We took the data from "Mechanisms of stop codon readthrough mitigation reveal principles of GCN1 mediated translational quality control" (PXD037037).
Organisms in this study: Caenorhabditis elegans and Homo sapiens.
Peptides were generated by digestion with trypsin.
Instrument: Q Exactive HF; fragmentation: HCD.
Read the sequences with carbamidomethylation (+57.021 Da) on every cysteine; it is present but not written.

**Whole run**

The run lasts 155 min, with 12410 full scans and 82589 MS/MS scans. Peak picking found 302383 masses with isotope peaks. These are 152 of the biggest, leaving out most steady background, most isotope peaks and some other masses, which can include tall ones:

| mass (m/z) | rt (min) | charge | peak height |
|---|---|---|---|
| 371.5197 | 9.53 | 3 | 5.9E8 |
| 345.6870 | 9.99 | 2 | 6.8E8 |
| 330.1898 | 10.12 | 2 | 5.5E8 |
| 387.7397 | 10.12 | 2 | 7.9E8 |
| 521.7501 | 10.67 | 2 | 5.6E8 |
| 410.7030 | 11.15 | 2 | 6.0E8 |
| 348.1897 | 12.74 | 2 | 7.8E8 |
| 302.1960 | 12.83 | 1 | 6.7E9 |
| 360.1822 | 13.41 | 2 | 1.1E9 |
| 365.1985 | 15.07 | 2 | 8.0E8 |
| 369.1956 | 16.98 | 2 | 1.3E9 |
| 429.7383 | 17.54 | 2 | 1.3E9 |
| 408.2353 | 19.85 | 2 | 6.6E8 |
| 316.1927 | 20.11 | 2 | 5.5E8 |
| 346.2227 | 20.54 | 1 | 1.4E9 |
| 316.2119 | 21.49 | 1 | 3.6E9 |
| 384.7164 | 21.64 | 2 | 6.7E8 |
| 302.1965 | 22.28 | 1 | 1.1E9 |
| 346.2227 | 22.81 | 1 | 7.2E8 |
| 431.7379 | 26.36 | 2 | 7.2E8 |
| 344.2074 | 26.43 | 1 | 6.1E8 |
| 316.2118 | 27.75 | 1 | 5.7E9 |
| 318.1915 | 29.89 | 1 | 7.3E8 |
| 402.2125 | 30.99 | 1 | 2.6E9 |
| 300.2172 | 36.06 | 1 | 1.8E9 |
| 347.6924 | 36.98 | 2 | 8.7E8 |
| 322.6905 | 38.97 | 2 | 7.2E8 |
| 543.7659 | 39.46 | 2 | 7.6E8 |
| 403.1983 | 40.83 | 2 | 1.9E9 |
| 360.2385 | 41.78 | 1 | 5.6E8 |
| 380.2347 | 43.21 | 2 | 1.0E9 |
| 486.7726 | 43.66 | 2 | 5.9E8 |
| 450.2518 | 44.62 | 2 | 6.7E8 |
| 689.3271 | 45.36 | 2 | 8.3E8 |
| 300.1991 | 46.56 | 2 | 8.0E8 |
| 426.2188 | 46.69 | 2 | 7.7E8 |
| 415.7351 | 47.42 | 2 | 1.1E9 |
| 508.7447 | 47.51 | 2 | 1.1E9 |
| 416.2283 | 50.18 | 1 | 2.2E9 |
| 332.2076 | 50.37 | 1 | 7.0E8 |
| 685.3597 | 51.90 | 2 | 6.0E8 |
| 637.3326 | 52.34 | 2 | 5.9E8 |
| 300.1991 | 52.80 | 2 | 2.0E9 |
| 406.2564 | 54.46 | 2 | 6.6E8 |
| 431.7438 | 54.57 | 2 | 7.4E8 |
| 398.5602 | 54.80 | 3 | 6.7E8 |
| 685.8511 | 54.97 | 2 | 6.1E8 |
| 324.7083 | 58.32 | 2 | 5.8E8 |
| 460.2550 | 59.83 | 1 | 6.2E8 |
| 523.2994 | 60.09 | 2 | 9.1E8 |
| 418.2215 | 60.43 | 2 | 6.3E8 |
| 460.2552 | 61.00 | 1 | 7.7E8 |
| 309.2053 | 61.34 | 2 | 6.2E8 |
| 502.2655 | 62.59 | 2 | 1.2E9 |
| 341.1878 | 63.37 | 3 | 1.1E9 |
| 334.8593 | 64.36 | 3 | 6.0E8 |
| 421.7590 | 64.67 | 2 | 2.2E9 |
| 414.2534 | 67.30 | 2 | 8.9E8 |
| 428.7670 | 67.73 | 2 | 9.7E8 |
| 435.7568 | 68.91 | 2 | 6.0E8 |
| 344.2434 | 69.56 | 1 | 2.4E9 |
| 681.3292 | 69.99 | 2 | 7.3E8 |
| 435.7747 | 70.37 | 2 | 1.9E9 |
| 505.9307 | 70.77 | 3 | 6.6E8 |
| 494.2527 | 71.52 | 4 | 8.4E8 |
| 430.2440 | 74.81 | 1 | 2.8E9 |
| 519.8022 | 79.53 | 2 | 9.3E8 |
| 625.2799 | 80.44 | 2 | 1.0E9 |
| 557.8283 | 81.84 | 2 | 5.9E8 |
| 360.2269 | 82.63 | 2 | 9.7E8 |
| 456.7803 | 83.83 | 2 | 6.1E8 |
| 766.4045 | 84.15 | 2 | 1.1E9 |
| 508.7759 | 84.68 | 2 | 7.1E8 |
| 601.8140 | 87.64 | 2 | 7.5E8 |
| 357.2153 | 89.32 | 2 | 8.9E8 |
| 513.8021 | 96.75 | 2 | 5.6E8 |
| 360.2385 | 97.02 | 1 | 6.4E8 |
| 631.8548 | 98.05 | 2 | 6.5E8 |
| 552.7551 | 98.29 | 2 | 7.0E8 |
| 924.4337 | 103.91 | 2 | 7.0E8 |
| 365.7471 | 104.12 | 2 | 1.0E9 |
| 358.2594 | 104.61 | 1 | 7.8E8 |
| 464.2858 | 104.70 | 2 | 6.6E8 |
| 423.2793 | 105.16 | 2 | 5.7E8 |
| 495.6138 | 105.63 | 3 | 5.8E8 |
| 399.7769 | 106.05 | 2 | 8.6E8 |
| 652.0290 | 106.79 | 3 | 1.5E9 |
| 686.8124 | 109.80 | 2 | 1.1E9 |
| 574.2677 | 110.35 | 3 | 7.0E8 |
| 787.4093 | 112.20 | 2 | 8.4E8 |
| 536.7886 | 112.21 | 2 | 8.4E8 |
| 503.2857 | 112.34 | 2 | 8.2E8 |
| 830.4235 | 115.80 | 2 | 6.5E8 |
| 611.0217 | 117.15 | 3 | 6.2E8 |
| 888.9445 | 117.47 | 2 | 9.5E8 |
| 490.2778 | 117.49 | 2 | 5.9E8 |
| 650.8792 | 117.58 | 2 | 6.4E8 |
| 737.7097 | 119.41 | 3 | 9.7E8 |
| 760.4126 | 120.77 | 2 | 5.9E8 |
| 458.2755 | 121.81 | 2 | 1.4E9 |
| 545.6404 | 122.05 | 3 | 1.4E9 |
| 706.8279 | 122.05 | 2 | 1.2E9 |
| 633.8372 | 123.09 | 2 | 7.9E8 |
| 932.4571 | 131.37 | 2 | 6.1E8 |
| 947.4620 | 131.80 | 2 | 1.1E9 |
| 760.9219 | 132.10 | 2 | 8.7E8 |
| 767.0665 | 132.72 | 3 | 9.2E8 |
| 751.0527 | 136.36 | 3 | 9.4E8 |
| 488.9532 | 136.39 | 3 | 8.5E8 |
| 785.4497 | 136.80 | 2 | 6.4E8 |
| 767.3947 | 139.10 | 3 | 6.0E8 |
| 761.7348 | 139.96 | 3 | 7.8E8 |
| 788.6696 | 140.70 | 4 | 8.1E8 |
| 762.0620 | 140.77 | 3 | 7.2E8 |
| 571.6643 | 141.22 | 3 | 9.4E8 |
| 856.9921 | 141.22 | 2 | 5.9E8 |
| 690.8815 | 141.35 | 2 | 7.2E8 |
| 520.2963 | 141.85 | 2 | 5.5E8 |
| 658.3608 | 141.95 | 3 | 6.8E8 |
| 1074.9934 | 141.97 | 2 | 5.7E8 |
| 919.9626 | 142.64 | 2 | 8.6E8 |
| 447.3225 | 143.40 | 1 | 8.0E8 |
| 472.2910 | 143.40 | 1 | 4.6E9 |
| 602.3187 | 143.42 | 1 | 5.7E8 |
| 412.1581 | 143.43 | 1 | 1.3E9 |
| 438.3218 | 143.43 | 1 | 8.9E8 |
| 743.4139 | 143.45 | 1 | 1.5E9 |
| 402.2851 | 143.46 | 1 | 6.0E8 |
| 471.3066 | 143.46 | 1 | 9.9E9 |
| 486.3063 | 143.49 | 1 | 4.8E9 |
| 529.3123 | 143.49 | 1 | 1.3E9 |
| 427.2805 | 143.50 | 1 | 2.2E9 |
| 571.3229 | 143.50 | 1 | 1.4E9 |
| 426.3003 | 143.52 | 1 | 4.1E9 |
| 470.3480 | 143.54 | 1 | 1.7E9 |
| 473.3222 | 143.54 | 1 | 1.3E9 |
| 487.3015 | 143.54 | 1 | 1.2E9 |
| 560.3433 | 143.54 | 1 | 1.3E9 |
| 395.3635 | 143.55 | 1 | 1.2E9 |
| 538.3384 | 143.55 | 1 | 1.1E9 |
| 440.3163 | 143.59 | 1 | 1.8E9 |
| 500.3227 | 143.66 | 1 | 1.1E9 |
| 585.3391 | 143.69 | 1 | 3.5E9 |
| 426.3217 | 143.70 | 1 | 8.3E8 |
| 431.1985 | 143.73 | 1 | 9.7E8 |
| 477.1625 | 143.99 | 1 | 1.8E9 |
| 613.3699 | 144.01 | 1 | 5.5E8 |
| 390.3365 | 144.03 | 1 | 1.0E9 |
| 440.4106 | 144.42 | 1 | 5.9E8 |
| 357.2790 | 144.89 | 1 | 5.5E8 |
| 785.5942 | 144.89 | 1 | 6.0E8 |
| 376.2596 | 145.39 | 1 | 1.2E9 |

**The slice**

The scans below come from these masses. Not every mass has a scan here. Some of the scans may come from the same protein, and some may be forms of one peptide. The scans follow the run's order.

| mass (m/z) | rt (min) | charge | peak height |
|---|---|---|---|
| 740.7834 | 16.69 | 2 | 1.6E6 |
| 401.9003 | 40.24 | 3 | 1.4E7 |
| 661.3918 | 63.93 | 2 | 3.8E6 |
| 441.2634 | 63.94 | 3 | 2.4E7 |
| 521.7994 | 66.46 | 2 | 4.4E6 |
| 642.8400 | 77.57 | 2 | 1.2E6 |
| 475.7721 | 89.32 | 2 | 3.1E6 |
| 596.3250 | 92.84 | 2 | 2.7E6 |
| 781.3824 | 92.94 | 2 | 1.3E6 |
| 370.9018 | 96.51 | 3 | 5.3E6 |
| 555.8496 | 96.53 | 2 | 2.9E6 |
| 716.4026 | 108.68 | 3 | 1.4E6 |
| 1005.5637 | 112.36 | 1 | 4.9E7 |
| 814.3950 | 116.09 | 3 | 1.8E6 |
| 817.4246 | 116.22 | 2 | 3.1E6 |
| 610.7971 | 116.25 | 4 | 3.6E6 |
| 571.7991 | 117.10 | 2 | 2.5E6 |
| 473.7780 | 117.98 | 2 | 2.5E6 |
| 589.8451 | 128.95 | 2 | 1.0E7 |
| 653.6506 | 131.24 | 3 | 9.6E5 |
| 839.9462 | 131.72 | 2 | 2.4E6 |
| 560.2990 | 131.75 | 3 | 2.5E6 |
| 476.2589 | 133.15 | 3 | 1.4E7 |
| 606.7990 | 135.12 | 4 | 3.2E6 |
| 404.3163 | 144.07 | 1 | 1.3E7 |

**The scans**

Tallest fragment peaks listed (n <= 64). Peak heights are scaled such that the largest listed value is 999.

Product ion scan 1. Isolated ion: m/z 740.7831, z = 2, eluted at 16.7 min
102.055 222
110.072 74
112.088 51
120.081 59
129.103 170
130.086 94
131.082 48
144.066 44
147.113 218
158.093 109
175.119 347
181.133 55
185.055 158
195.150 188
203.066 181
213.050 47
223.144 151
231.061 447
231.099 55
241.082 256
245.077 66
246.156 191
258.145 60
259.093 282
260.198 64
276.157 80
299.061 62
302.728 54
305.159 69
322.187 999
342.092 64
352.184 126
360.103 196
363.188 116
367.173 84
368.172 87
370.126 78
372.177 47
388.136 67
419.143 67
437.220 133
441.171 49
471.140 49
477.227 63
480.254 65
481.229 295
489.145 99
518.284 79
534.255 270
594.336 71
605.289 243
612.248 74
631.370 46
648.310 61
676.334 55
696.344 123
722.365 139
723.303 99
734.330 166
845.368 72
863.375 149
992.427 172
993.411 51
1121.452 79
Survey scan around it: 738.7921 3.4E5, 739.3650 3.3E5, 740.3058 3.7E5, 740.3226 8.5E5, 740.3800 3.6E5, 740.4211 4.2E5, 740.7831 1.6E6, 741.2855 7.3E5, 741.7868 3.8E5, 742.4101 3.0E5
Candidate: DDEEEEEAGNSEK (near certain, 99%)
Peaks accounted for: 231.061 [b2], 534.255 [y5], 605.289 [y6], 102.055 [Imm-E], 147.113 [y1], 360.103 [b3], 203.066 [a2], 992.427 [y9], 129.103 [y1-H2O], 734.330 [y7], 863.375 [y8], 363.188 [y3], 489.145 [b4], 130.086 [y1-NH3], 276.157 [y2], 1121.452 [y10], 370.126 [internal EEE-H2O], 845.368 [y8-H2O], 388.136 [internal EEE], 342.092 [b3-H2O], 477.227 [y4], 258.145 [y2-H2O], 471.140 [b4-H2O], 213.050 [b2-H2O]

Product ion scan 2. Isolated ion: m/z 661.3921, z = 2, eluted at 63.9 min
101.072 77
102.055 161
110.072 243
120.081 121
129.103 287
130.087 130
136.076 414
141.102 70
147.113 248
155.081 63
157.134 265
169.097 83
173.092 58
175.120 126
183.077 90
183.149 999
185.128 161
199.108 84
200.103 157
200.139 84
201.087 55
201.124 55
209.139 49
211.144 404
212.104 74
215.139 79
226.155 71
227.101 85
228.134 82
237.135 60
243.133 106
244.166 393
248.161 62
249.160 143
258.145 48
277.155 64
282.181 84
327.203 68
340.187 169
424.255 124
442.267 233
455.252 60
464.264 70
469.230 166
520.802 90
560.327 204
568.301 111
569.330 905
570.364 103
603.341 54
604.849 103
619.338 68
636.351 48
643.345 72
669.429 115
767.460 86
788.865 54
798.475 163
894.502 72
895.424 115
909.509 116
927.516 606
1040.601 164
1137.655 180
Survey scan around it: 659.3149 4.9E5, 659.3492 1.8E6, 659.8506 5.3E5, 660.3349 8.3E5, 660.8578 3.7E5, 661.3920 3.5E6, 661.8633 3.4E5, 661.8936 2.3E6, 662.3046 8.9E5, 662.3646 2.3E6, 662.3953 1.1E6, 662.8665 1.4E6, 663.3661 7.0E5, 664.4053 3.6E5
Candidate: LAPIEEVKPTPK (near certain, 99%)
Peaks accounted for: 183.149 [internal PI-CO], 569.330 [y10++], 927.516 [y8], 211.144 [internal PI], 244.166 [y2], 129.103 [y1-H2O], 157.134 [a2], 147.113 [y1], 442.267 [y4], 560.327 [y10-H2O++], 1137.655 [y10], 340.187 [internal PIE], 469.230 [internal PIEE], 1040.601 [y9], 798.475 [y7], 185.128 [b2], 102.055 [Imm-E], 130.087 [y1-NH3], 424.255 [y4-H2O], 909.509 [y8-H2O], 669.429 [y6], 568.301 [internal PIEEV], 243.133 [internal IE], 604.849 [y11++], 570.364 [y5], 520.802 [y9++], 282.181 [b3], 199.108 [internal PT], 169.097 [internal AP], 215.139 [internal IE-CO], 226.155 [y2-H2O], 141.102 [internal AP-CO], 464.264 [y8++], 327.203 [y3-H2O], 455.252 [y8-H2O++]

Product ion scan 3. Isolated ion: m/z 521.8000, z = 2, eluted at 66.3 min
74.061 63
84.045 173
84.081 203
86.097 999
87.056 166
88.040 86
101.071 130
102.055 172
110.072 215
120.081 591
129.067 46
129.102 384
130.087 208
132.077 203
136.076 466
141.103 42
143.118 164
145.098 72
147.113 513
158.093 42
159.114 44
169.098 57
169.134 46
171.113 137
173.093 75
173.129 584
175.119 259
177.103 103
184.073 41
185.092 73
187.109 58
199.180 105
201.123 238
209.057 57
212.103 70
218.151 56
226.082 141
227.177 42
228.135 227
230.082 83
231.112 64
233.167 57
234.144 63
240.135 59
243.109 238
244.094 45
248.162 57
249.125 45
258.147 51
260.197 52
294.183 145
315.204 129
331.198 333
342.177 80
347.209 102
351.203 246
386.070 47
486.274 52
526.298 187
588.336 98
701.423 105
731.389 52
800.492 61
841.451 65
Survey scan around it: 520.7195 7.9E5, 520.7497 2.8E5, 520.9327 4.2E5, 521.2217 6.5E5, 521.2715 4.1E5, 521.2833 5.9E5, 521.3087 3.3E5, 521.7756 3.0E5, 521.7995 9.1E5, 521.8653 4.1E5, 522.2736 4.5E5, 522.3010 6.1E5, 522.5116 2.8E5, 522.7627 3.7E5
Candidate: NQVLGSLPSK (near certain, 99%)
Peaks accounted for: 86.097 [Imm-L/I], 147.113 [y1], 129.102 [y1-H2O], 331.198 [y3], 243.109 [b2], 130.087 [y1-NH3], 84.081 [Imm-K-NH3], 84.045 [Imm-Q-NH3], 87.056 [a1], 226.082 [b2-NH3], 101.071 [Imm-Q], 701.423 [y7], 588.336 [y6], 342.177 [b3], 234.144 [y2], 800.492 [y8], 240.135 [internal LGS-H2O], 258.147 [internal LGS]

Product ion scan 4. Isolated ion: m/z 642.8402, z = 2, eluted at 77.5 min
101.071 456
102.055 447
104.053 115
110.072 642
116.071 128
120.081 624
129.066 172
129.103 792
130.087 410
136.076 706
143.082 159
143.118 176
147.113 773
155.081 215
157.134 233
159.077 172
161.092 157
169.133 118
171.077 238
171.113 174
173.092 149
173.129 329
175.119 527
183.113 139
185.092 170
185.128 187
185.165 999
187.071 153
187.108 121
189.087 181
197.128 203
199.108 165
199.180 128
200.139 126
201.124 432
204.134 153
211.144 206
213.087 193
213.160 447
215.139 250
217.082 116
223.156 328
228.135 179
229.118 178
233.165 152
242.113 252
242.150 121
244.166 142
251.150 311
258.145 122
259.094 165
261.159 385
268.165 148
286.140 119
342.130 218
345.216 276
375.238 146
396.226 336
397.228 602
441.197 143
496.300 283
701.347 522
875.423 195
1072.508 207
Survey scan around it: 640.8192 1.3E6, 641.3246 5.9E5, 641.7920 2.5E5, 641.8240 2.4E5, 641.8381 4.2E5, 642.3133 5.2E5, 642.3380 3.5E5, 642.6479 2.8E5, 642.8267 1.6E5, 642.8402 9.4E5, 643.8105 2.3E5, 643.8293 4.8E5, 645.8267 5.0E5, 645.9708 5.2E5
Candidate: IVEELPDEVNK (very likely, 90%)
Peaks accounted for: 185.165 [a2], 129.103 [y1-H2O], 147.113 [y1], 701.347 [y6], 102.055 [Imm-E], 213.160 [b2], 130.087 [y1-NH3], 261.159 [y2], 342.130 [internal PDE], 1072.508 [y9], 441.197 [internal PDEV]

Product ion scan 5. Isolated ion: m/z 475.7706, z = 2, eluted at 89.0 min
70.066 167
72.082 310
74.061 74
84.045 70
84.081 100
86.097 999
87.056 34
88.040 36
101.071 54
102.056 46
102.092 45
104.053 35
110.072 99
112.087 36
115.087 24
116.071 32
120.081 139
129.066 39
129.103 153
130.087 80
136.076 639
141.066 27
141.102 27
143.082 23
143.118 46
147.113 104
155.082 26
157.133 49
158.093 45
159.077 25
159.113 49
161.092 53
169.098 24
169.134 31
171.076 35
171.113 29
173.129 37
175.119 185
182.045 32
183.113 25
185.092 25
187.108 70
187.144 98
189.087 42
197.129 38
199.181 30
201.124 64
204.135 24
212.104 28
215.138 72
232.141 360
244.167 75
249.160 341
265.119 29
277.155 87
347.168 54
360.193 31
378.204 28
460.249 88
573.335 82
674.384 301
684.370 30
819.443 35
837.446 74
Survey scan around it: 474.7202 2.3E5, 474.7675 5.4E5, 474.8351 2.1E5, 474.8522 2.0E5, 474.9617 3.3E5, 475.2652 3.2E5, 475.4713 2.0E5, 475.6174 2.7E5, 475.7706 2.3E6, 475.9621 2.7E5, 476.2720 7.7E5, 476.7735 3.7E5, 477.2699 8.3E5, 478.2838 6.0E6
Candidate: IYTLLDGR (near certain, 99%)
Peaks accounted for: 86.097 [Imm-L/I], 136.076 [Imm-Y], 232.141 [y2], 249.160 [a2], 674.384 [y6], 175.119 [y1], 187.144 [internal TL-CO], 460.249 [y4], 277.155 [b2], 573.335 [y5], 837.446 [y7], 74.061 [Imm-T], 215.138 [internal TL], 347.168 [y3], 158.093 [y1-NH3], 197.129 [internal TL-H2O], 112.087 [Imm-R-NH3], 88.040 [Imm-D], 819.443 [y7-H2O], 360.193 [b3-H2O], 265.119 [internal YT], 378.204 [b3]

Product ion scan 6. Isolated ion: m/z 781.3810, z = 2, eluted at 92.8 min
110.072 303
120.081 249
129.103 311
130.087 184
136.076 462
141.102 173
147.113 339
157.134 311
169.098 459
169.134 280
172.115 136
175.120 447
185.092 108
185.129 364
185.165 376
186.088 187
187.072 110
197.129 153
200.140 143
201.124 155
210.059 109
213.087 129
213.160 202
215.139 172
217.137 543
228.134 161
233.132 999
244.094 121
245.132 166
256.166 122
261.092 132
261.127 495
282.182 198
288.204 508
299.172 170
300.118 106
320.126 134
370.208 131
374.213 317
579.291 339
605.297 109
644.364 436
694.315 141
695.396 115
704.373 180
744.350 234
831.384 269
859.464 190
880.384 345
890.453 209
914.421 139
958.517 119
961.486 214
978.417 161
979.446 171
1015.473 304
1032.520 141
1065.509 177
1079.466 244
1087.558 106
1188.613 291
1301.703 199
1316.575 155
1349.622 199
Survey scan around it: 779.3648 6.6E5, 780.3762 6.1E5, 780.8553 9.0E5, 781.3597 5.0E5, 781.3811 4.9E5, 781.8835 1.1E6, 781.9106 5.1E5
Candidate: ALANLTM(ox)SPDEDLR (near certain, 99%)
Peaks accounted for: 288.204 [y2], 175.120 [y1], 185.129 [b2], 157.134 [a2], 1015.473 [y9-CH4SO], 831.384 [y7], 1079.466 [y9], 744.350 [y6], 978.417 [y8], 914.421 [y8-CH4SO], 370.208 [b4], 256.166 [b3]

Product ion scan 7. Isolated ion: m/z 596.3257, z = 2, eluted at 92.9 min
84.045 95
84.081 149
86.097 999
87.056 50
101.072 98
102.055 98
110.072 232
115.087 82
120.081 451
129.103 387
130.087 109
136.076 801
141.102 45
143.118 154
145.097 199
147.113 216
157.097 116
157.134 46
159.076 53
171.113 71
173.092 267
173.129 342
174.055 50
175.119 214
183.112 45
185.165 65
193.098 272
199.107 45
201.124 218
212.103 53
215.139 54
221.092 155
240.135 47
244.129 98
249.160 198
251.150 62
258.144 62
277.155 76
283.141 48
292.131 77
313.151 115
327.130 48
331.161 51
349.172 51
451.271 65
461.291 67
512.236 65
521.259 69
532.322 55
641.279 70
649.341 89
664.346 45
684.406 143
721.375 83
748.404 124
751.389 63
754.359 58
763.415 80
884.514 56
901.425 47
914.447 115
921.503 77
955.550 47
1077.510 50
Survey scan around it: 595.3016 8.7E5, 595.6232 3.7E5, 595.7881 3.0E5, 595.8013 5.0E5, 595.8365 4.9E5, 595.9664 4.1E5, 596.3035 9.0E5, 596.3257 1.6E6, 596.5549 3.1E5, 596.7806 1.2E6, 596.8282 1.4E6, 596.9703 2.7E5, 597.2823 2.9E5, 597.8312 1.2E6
Candidate: TAASIVVDM(ox)IR (near certain, 99%)
Peaks accounted for: 86.097 [Imm-L/I], 173.092 [b2], 175.119 [y1], 145.097 [a2], 684.406 [y6-CH4SO], 748.404 [y6], 313.151 [b4-H2O], 244.129 [b3], 649.341 [y5], 331.161 [b4]
Probably mixed in: GYAFIEYSDK (2+, m/z 596.78): 147.113 [y1], 221.092 [b2], 292.131 [b3], 349.172 [y3], 512.236 [y4], 641.279 [y5], 754.359 [y6], 901.425 [y7]

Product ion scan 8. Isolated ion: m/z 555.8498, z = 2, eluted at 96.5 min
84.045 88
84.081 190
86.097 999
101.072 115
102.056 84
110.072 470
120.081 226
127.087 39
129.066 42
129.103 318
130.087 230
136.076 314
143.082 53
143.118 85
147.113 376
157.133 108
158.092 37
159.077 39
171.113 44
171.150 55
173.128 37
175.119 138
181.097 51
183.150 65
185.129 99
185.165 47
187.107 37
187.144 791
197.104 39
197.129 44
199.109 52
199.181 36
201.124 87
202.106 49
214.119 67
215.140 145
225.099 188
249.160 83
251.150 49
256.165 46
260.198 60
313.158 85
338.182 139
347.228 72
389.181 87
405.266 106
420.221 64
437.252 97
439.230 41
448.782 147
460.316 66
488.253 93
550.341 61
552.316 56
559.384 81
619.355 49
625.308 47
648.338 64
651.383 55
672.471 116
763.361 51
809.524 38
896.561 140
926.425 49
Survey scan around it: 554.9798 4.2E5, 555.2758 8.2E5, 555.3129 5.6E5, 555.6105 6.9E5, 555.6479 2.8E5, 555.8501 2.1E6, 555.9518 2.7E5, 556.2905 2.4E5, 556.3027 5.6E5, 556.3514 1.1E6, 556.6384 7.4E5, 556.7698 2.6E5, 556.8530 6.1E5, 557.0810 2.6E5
Candidate: TISHLVLSLK (near certain, 99%)
Peaks accounted for: 86.097 [Imm-L/I], 187.144 [a2], 110.072 [Imm-H], 147.113 [y1], 129.103 [y1-H2O], 130.087 [y1-NH3], 84.081 [Imm-K-NH3], 225.099 [internal SH], 448.782 [y8++], 215.140 [b2], 896.561 [y8], 338.182 [internal ISH], 672.471 [y6], 405.266 [y7++], 437.252 [internal SHLV], 201.124 [internal IS], 559.384 [y5], 347.228 [y3], 460.316 [y4], 260.198 [y2], 552.316 [b5], 651.383 [b6], 251.150 [internal HL], 197.129 [b2-H2O], 439.230 [b4], 197.104 [internal SH-CO], 809.524 [y7], 173.128 [internal IS-CO]

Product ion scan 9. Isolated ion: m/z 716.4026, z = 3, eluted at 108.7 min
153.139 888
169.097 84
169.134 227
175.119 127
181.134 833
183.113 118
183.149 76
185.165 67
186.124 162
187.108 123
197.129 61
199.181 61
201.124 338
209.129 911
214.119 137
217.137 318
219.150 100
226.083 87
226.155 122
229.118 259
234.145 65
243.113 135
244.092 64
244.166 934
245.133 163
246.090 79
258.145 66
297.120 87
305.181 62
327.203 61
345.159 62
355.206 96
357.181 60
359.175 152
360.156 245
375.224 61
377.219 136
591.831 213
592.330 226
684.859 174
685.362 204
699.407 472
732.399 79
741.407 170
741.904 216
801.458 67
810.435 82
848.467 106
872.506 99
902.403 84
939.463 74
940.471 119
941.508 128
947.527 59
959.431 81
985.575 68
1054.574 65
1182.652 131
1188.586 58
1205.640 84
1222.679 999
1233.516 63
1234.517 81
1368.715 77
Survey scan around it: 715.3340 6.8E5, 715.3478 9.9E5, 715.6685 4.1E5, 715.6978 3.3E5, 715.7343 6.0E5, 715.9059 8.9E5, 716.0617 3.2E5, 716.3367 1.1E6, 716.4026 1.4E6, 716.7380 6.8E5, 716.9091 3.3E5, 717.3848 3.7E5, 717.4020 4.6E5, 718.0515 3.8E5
Candidate: no confident match

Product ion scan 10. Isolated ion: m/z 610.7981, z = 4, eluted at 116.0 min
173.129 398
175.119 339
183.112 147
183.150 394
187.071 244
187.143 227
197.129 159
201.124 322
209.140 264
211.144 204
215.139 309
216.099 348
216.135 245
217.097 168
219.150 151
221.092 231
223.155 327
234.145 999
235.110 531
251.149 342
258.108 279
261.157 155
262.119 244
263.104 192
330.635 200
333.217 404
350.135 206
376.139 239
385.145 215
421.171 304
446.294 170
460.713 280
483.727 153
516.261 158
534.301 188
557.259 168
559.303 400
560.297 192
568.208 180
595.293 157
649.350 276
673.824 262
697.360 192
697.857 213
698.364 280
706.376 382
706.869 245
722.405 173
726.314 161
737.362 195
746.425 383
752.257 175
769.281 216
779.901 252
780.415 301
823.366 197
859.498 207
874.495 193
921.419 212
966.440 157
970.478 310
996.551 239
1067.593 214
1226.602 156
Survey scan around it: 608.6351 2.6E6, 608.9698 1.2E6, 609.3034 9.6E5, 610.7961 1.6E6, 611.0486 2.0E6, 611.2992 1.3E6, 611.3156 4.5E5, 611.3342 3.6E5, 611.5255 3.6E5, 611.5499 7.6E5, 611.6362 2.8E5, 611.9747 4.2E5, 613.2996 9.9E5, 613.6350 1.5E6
Candidate: YGEAM(ox)NSLFNTEAHLHYIVSK (near certain, 99%)
Peaks accounted for: 234.145 [y2], 333.217 [y3], 746.425 [y6], 706.376 [y12++], 215.139 [y4-NH3++], 421.171 [b4], 698.364 [y12-NH3++ isotope], 258.108 [internal GEA], 649.350 [y11++], 779.901 [y13++], 216.135 [y2-H2O], 996.551 [y8], 221.092 [b2], 769.281 [b7], 1067.593 [y9], 697.857 [y12-NH3++], 859.498 [y7], 350.135 [b3], 697.360 [y12-H2O++], 534.301 [y9++], 568.208 [b5], 752.257 [b7-NH3], 446.294 [y4]

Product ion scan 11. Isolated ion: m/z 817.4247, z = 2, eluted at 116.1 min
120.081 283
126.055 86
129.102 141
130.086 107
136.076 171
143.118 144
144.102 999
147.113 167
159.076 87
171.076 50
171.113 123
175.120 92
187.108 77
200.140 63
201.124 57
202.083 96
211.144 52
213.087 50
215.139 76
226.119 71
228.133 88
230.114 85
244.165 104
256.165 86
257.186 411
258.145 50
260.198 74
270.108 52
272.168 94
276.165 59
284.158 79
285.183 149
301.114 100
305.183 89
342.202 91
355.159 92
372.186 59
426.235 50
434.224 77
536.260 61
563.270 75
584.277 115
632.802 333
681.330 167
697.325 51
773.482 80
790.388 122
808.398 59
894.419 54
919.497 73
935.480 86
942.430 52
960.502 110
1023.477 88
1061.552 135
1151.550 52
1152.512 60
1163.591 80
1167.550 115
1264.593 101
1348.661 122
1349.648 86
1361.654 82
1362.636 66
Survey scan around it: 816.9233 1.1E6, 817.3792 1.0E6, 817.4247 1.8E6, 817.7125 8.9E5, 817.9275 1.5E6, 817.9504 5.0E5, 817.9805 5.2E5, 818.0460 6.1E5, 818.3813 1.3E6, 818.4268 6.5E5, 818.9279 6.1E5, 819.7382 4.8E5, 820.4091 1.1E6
Candidate: QGDVSNIVSQLM(ox)TPK as its M+1 isotope (toss-up, 40%); alternatively ISFTSSSPSPQRNPK as its M+1 isotope (long shot, 10%)
Peaks accounted for, assuming the first: 147.113 [y1], 129.102 [y1-H2O], 130.086 [y1-NH3], 244.165 [y2], 301.114 [b3], 919.497 [y8], 808.398 [precursor-NH3++], 697.325 [b7-NH3]

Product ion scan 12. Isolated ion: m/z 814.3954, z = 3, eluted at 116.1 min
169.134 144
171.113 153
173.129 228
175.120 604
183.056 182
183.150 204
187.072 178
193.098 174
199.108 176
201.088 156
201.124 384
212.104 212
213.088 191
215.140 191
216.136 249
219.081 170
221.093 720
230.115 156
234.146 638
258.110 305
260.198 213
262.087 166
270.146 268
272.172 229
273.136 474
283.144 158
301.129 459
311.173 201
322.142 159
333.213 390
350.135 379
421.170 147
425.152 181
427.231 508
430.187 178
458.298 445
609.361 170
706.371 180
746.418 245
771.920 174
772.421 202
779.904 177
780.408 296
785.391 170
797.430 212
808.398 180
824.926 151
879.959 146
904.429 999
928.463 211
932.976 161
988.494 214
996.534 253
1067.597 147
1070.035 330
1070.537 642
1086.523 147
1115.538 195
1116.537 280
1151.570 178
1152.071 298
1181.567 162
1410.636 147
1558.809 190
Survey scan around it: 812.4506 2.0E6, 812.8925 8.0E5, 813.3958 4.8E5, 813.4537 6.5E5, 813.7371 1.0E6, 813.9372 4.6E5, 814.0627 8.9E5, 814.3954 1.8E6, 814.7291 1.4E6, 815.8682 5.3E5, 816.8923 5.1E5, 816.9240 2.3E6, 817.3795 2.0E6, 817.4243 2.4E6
Candidate: YGEAM(ox)NSLFNTEAHLHYIVSK as its M+1 isotope (near certain, 99%)
Peaks accounted for: 221.093 [b2], 234.146 [y2], 333.213 [y3], 350.135 [b3], 258.110 [internal GEA], 780.408 [y13++ isotope], 216.136 [y2-H2O], 746.418 [y6], 928.463 [y16-NH3++], 215.140 [y4-NH3++], 1558.809 [y13], 706.371 [y12++], 779.904 [y13++], 193.098 [a2], 609.361 [y5], 322.142 [a3], 421.170 [b4], 1067.597 [y9], 879.959 [y15++]

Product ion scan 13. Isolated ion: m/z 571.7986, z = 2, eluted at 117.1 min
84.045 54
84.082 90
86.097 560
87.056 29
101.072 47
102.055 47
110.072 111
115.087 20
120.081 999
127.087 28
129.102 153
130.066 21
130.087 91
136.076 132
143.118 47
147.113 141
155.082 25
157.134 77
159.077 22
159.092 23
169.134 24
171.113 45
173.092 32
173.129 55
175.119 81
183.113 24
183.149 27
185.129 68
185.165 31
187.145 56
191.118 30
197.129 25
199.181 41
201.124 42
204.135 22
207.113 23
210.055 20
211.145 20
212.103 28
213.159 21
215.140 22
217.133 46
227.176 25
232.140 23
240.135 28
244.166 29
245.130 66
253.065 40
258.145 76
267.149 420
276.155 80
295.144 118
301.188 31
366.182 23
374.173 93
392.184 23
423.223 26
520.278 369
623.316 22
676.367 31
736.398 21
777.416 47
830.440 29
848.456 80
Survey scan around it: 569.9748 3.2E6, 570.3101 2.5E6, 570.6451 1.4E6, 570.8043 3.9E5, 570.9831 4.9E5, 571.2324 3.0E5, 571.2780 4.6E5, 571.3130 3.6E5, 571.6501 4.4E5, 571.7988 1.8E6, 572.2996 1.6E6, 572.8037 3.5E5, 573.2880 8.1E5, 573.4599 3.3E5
Candidate: FFATGVPFEK (near certain, 99%)
Peaks accounted for: 120.081 [Imm-F], 267.149 [a2], 520.278 [y4], 129.102 [y1-H2O], 147.113 [y1], 295.144 [b2], 374.173 [internal PFE], 130.087 [y1-NH3], 84.082 [Imm-K-NH3], 276.155 [y2], 848.456 [y8], 258.145 [y2-H2O], 245.130 [internal PF], 84.045 [Imm-E-H2O], 777.416 [y7], 102.055 [Imm-E], 217.133 [internal PF-CO], 173.092 [internal AT], 676.367 [y6], 830.440 [y8-H2O], 423.223 [y3], 197.129 [internal VP], 155.082 [internal AT-H2O], 169.134 [internal VP-CO], 366.182 [b3], 159.077 [internal TG], 623.316 [b6]

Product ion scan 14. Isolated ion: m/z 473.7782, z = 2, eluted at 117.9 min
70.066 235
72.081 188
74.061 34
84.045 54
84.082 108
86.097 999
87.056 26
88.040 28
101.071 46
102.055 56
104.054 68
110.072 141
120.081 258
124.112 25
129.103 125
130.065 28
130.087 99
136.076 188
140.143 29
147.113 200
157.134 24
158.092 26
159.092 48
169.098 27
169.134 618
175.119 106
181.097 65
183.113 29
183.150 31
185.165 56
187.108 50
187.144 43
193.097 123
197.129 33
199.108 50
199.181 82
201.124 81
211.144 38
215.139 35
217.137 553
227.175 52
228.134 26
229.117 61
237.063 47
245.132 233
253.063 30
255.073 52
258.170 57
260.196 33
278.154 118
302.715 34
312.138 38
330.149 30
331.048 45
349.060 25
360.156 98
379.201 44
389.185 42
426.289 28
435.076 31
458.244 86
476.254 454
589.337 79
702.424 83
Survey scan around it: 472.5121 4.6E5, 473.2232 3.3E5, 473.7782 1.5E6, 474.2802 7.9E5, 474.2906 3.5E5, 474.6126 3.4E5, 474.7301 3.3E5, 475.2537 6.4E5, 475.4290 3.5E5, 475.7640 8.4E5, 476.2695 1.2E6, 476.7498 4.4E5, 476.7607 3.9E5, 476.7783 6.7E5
Candidate: LMIIPTMK (near certain, 99%)
Peaks accounted for: 86.097 [Imm-L/I], 217.137 [a2], 476.254 [y4], 70.066 [Imm-P], 245.132 [b2], 147.113 [y1], 129.103 [y1-H2O], 278.154 [y2], 84.082 [Imm-K-NH3], 130.087 [y1-NH3], 458.244 [y4-H2O], 702.424 [y6], 199.181 [internal II-CO], 589.337 [y5], 104.054 [Imm-M], 181.097 [internal PT-H2O], 227.175 [internal II], 199.108 [internal PT], 379.201 [y3], 312.138 [internal PTM-H2O], 211.144 [internal IP], 74.061 [Imm-T], 183.150 [internal IP-CO], 330.149 [internal PTM]

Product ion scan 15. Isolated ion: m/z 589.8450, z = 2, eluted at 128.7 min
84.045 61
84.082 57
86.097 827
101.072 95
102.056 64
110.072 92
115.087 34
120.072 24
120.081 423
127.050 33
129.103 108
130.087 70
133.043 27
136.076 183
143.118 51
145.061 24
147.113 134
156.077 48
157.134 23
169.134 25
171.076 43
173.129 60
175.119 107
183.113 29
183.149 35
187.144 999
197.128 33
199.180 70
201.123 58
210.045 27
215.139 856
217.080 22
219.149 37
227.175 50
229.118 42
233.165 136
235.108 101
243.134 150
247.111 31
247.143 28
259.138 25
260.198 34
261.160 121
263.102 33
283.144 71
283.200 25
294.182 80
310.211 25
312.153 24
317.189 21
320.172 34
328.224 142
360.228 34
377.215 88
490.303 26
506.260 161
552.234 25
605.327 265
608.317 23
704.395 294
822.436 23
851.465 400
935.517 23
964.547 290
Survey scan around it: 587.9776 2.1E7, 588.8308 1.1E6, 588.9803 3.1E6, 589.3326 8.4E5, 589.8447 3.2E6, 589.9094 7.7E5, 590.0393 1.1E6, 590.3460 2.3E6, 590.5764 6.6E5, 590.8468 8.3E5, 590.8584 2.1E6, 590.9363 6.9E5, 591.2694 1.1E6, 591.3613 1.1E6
Candidate: TLLFVVETTR (near certain, 99%)
Peaks accounted for: 187.144 [a2], 215.139 [b2], 86.097 [Imm-L/I], 120.081 [Imm-F], 851.465 [y7], 704.395 [y6], 964.547 [y8], 605.327 [y5], 506.260 [y4], 328.224 [b3], 233.165 [internal LF-CO], 261.160 [internal LF], 175.119 [y1], 377.215 [y3], 199.180 [internal LL-CO], 102.056 [Imm-E], 84.045 [Imm-E-H2O], 201.123 [internal VE-CO], 227.175 [internal LL], 229.118 [internal VE], 219.149 [internal FV-CO], 360.228 [internal LFV], 197.128 [b2-H2O], 247.143 [internal FV], 259.138 [y2-NH3], 310.211 [b3-H2O]

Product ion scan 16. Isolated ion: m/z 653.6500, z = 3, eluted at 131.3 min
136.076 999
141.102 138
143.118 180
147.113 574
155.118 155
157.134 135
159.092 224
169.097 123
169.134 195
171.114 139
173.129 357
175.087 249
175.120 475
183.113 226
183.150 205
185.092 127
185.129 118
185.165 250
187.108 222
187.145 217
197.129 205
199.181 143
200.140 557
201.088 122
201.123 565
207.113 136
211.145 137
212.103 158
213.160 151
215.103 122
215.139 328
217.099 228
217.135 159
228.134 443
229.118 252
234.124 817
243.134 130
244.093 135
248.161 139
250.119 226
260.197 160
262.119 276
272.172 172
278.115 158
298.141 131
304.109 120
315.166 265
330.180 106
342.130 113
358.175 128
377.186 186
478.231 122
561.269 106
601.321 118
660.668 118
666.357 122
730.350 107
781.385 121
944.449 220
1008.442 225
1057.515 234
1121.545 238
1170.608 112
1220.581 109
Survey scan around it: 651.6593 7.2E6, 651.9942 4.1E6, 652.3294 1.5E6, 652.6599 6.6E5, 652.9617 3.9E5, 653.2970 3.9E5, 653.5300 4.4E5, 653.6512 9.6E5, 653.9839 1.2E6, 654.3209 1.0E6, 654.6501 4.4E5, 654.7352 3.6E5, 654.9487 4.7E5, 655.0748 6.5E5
Candidate: NFSLNYVIYDEGHM(ox)LK (near certain, 99%)
Peaks accounted for: 136.076 [Imm-Y], 234.124 [a2], 147.113 [y1], 262.119 [b2], 315.166 [internal SLN], 1121.545 [y9], 1008.442 [y8], 944.449 [y8-CH4SO], 260.197 [y2], 478.231 [internal SLNY], 666.357 [y6-CH4SO], 781.385 [y7-CH4SO], 601.321 [y5], 1220.581 [y10], 730.350 [y6], 561.269 [y9++]

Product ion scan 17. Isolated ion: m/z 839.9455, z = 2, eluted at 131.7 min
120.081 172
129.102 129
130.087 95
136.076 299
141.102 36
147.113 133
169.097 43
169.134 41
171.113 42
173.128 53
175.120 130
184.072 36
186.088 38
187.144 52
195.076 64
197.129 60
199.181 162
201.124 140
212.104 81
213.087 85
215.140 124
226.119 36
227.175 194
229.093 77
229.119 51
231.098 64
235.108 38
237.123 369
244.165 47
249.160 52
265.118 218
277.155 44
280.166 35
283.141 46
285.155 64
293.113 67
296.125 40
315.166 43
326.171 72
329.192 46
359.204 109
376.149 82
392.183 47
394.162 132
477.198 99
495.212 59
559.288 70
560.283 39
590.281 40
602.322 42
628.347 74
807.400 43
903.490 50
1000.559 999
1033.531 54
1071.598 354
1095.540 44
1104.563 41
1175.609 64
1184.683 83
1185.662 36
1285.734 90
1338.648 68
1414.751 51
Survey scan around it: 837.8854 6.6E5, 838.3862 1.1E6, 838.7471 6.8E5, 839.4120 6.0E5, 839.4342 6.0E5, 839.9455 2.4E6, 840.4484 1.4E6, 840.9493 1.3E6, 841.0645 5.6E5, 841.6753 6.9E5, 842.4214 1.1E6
Candidate: TYETLAPGQYLLGPR (near certain, 99%)
Peaks accounted for: 1000.559 [y9], 237.123 [a2], 1071.598 [y10], 136.076 [Imm-Y], 265.118 [b2], 227.175 [internal LL], 199.181 [internal LL-CO], 394.162 [b3], 175.120 [y1], 215.140 [internal TL], 477.198 [b4-H2O], 1285.734 [y12], 213.087 [internal ET-H2O], 1184.683 [y11], 376.149 [b3-H2O], 559.288 [internal PGQYL], 293.113 [internal YE], 231.098 [internal ET], 197.129 [internal TL-H2O], 495.212 [b4], 249.160 [internal YL-CO], 187.144 [internal TL-CO], 329.192 [y3], 283.141 [internal PGQ], 277.155 [internal YL], 169.097 [internal AP], 171.113 [internal LG], 590.281 [b5-H2O], 186.088 [internal GQ], 141.102 [internal AP-CO], 226.119 [internal APG]

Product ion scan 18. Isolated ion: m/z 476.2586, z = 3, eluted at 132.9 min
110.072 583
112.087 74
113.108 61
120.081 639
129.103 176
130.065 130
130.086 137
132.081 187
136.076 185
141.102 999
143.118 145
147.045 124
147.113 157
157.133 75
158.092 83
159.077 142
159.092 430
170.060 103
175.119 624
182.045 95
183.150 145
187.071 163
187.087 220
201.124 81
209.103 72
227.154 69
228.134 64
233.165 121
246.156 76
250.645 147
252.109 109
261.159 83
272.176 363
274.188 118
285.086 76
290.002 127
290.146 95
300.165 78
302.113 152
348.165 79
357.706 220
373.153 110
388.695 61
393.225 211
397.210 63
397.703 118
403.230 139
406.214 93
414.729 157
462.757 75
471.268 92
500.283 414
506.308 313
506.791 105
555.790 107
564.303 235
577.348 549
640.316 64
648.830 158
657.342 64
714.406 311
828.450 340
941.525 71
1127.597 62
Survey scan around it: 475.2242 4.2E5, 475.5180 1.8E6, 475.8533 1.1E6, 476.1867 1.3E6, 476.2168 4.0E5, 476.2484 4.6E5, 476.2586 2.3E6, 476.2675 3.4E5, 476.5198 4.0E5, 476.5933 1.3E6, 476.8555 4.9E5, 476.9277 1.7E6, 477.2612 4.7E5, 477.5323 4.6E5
Candidate: LWDALNHAIFAR (near certain, 99%)
Peaks accounted for: 120.081 [Imm-F], 175.119 [y1], 110.072 [Imm-H], 577.348 [y5], 159.092 [Imm-W], 272.176 [a2], 828.450 [y7], 506.308 [y4], 714.406 [y6], 564.303 [y10++], 357.706 [y6++], 393.225 [y3], 187.071 [internal DA], 648.830 [y11-NH3++], 414.729 [y7++], 302.113 [internal WD], 159.077 [internal DA-CO], 233.165 [internal IF-CO], 373.153 [internal WDA], 252.109 [internal NH], 555.790 [y10-NH3++], 506.791 [y9++], 406.214 [y7-NH3++], 471.268 [y8++], 261.159 [internal IF], 158.092 [y1-NH3], 246.156 [y2], 462.757 [y8-NH3++], 112.087 [Imm-R-NH3], 209.103 [internal HA], 941.525 [y8], 657.342 [y11++], 228.134 [internal LN], 1127.597 [y10]

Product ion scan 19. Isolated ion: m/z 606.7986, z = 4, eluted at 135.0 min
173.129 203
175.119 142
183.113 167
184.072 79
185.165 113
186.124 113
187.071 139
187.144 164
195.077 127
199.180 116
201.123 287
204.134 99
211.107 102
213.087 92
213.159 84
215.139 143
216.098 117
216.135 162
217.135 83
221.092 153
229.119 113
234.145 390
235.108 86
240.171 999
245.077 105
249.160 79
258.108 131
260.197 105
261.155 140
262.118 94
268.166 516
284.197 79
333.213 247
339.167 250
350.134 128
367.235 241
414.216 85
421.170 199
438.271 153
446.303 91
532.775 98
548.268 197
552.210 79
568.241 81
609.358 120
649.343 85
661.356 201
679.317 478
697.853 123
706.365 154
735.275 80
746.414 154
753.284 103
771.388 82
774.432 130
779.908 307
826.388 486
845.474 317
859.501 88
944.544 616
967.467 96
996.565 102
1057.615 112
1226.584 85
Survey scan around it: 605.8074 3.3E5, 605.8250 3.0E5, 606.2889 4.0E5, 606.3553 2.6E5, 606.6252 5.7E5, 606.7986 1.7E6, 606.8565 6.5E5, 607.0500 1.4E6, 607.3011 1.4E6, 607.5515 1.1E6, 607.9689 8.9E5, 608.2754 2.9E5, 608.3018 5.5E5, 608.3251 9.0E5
Compared with scan 10, the neutral mass is about 16.00 Da lighter. Recurring here: that scan's y3, y4, y6, y7, y8, y11++, y12++ and y13++. Moved by the same mass: scan 10's b5 to 552.210, b7 to 753.284.
Candidate: YGEAMNSLFNTEAHLHYIVSK (near certain, 99%)
Peaks accounted for: 234.145 [y2], 779.908 [y13++], 333.213 [y3], 421.170 [b4], 216.135 [y2-H2O], 706.365 [y12++], 746.414 [y6], 221.092 [b2], 215.139 [y4-NH3++], 258.108 [internal GEA], 350.134 [b3], 697.853 [y12-NH3++], 609.358 [y5], 753.284 [b7], 996.565 [y8], 446.303 [y4], 859.501 [y7], 414.216 [internal LHY], 649.343 [y11++], 771.388 [y13-NH3++], 735.275 [b7-H2O], 552.210 [b5]

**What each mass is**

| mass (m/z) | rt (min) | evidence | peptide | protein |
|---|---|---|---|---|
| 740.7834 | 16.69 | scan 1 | DDEEEEEAGNSEK | Y39B6A.33 |
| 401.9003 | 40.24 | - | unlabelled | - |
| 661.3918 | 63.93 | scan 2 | LAPIEEVKPTPK | ruvb-1 |
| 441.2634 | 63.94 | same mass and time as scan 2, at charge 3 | LAPIEEVKPTPK | ruvb-1 |
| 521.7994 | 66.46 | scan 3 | NQVLGSLPSK | smrd-1 |
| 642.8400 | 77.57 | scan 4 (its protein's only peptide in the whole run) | IVEELPDEVNK | tag-96 (rests on one peptide) |
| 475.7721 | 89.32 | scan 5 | IYTLLDGR | Armadillo-type protein (H2KMK6) |
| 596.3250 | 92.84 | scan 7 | TAASIVVDM(ox)IR | ruvb-1 |
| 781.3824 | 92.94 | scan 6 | ALANLTM(ox)SPDEDLR | Armadillo-type protein (H2KMK6) |
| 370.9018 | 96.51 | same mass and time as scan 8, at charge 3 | TISHLVLSLK | ruvb-1 |
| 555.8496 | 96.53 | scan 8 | TISHLVLSLK | ruvb-1 |
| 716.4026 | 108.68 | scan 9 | unlabelled | - |
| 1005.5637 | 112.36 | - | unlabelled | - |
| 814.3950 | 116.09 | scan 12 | YGEAM(ox)NSLFNTEAHLHYIVSK as its M+1 isotope | hrg-11.2 |
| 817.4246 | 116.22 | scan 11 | QGDVSNIVSQLM(ox)TPK as its M+1 isotope (only a guess) | ruvb-1, if the peptide is right |
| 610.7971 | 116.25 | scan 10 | YGEAM(ox)NSLFNTEAHLHYIVSK | hrg-11.2 |
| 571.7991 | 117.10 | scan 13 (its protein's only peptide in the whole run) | FFATGVPFEK | oac-59 (rests on one peptide) |
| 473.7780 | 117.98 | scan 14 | LMIIPTMK | ruvb-1 |
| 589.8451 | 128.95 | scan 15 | TLLFVVETTR | hrg-11.2 |
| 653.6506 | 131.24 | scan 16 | NFSLNYVIYDEGHM(ox)LK | smrd-1 |
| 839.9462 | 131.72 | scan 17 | TYETLAPGQYLLGPR | hrg-11.2 |
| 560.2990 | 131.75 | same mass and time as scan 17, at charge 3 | TYETLAPGQYLLGPR | hrg-11.2 |
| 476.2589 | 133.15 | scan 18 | LWDALNHAIFAR | hrg-11.2 |
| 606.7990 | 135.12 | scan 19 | YGEAMNSLFNTEAHLHYIVSK | hrg-11.2 |
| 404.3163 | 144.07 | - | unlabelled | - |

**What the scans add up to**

- Scans 2, 7, 8 and 14: 4 peptides of RuvB-like 1 (ruvb-1, O17607). These scans cover residues 17-28, 66-76, 171-180 and 376-383 of its 476 residues. Scan 11 may belong here too.
- Scans 3 and 16: 2 peptides of SWI/SNF-related matrix-associated actin-dependent regulator of chromatin subfamily A containing DEAD/H box 1 homolog (smrd-1, G5EDG2). These scans cover residues 516-531 and 627-636 of its 989 residues.
- Scans 5 and 6: 2 peptides of Armadillo-type protein (CELE_Y38E10A.22, H2KMK6). These scans cover residues 118-131 and 253-260 of its 428 residues.
- Scans 10, 12, 15, 17, 18 and 19: 4 peptides of C-type LECtin (hrg-11.2, Q19853). These scans cover residues 180-194, 1000-1011, 1551-1560 and 1670-1690 of its 2229 residues.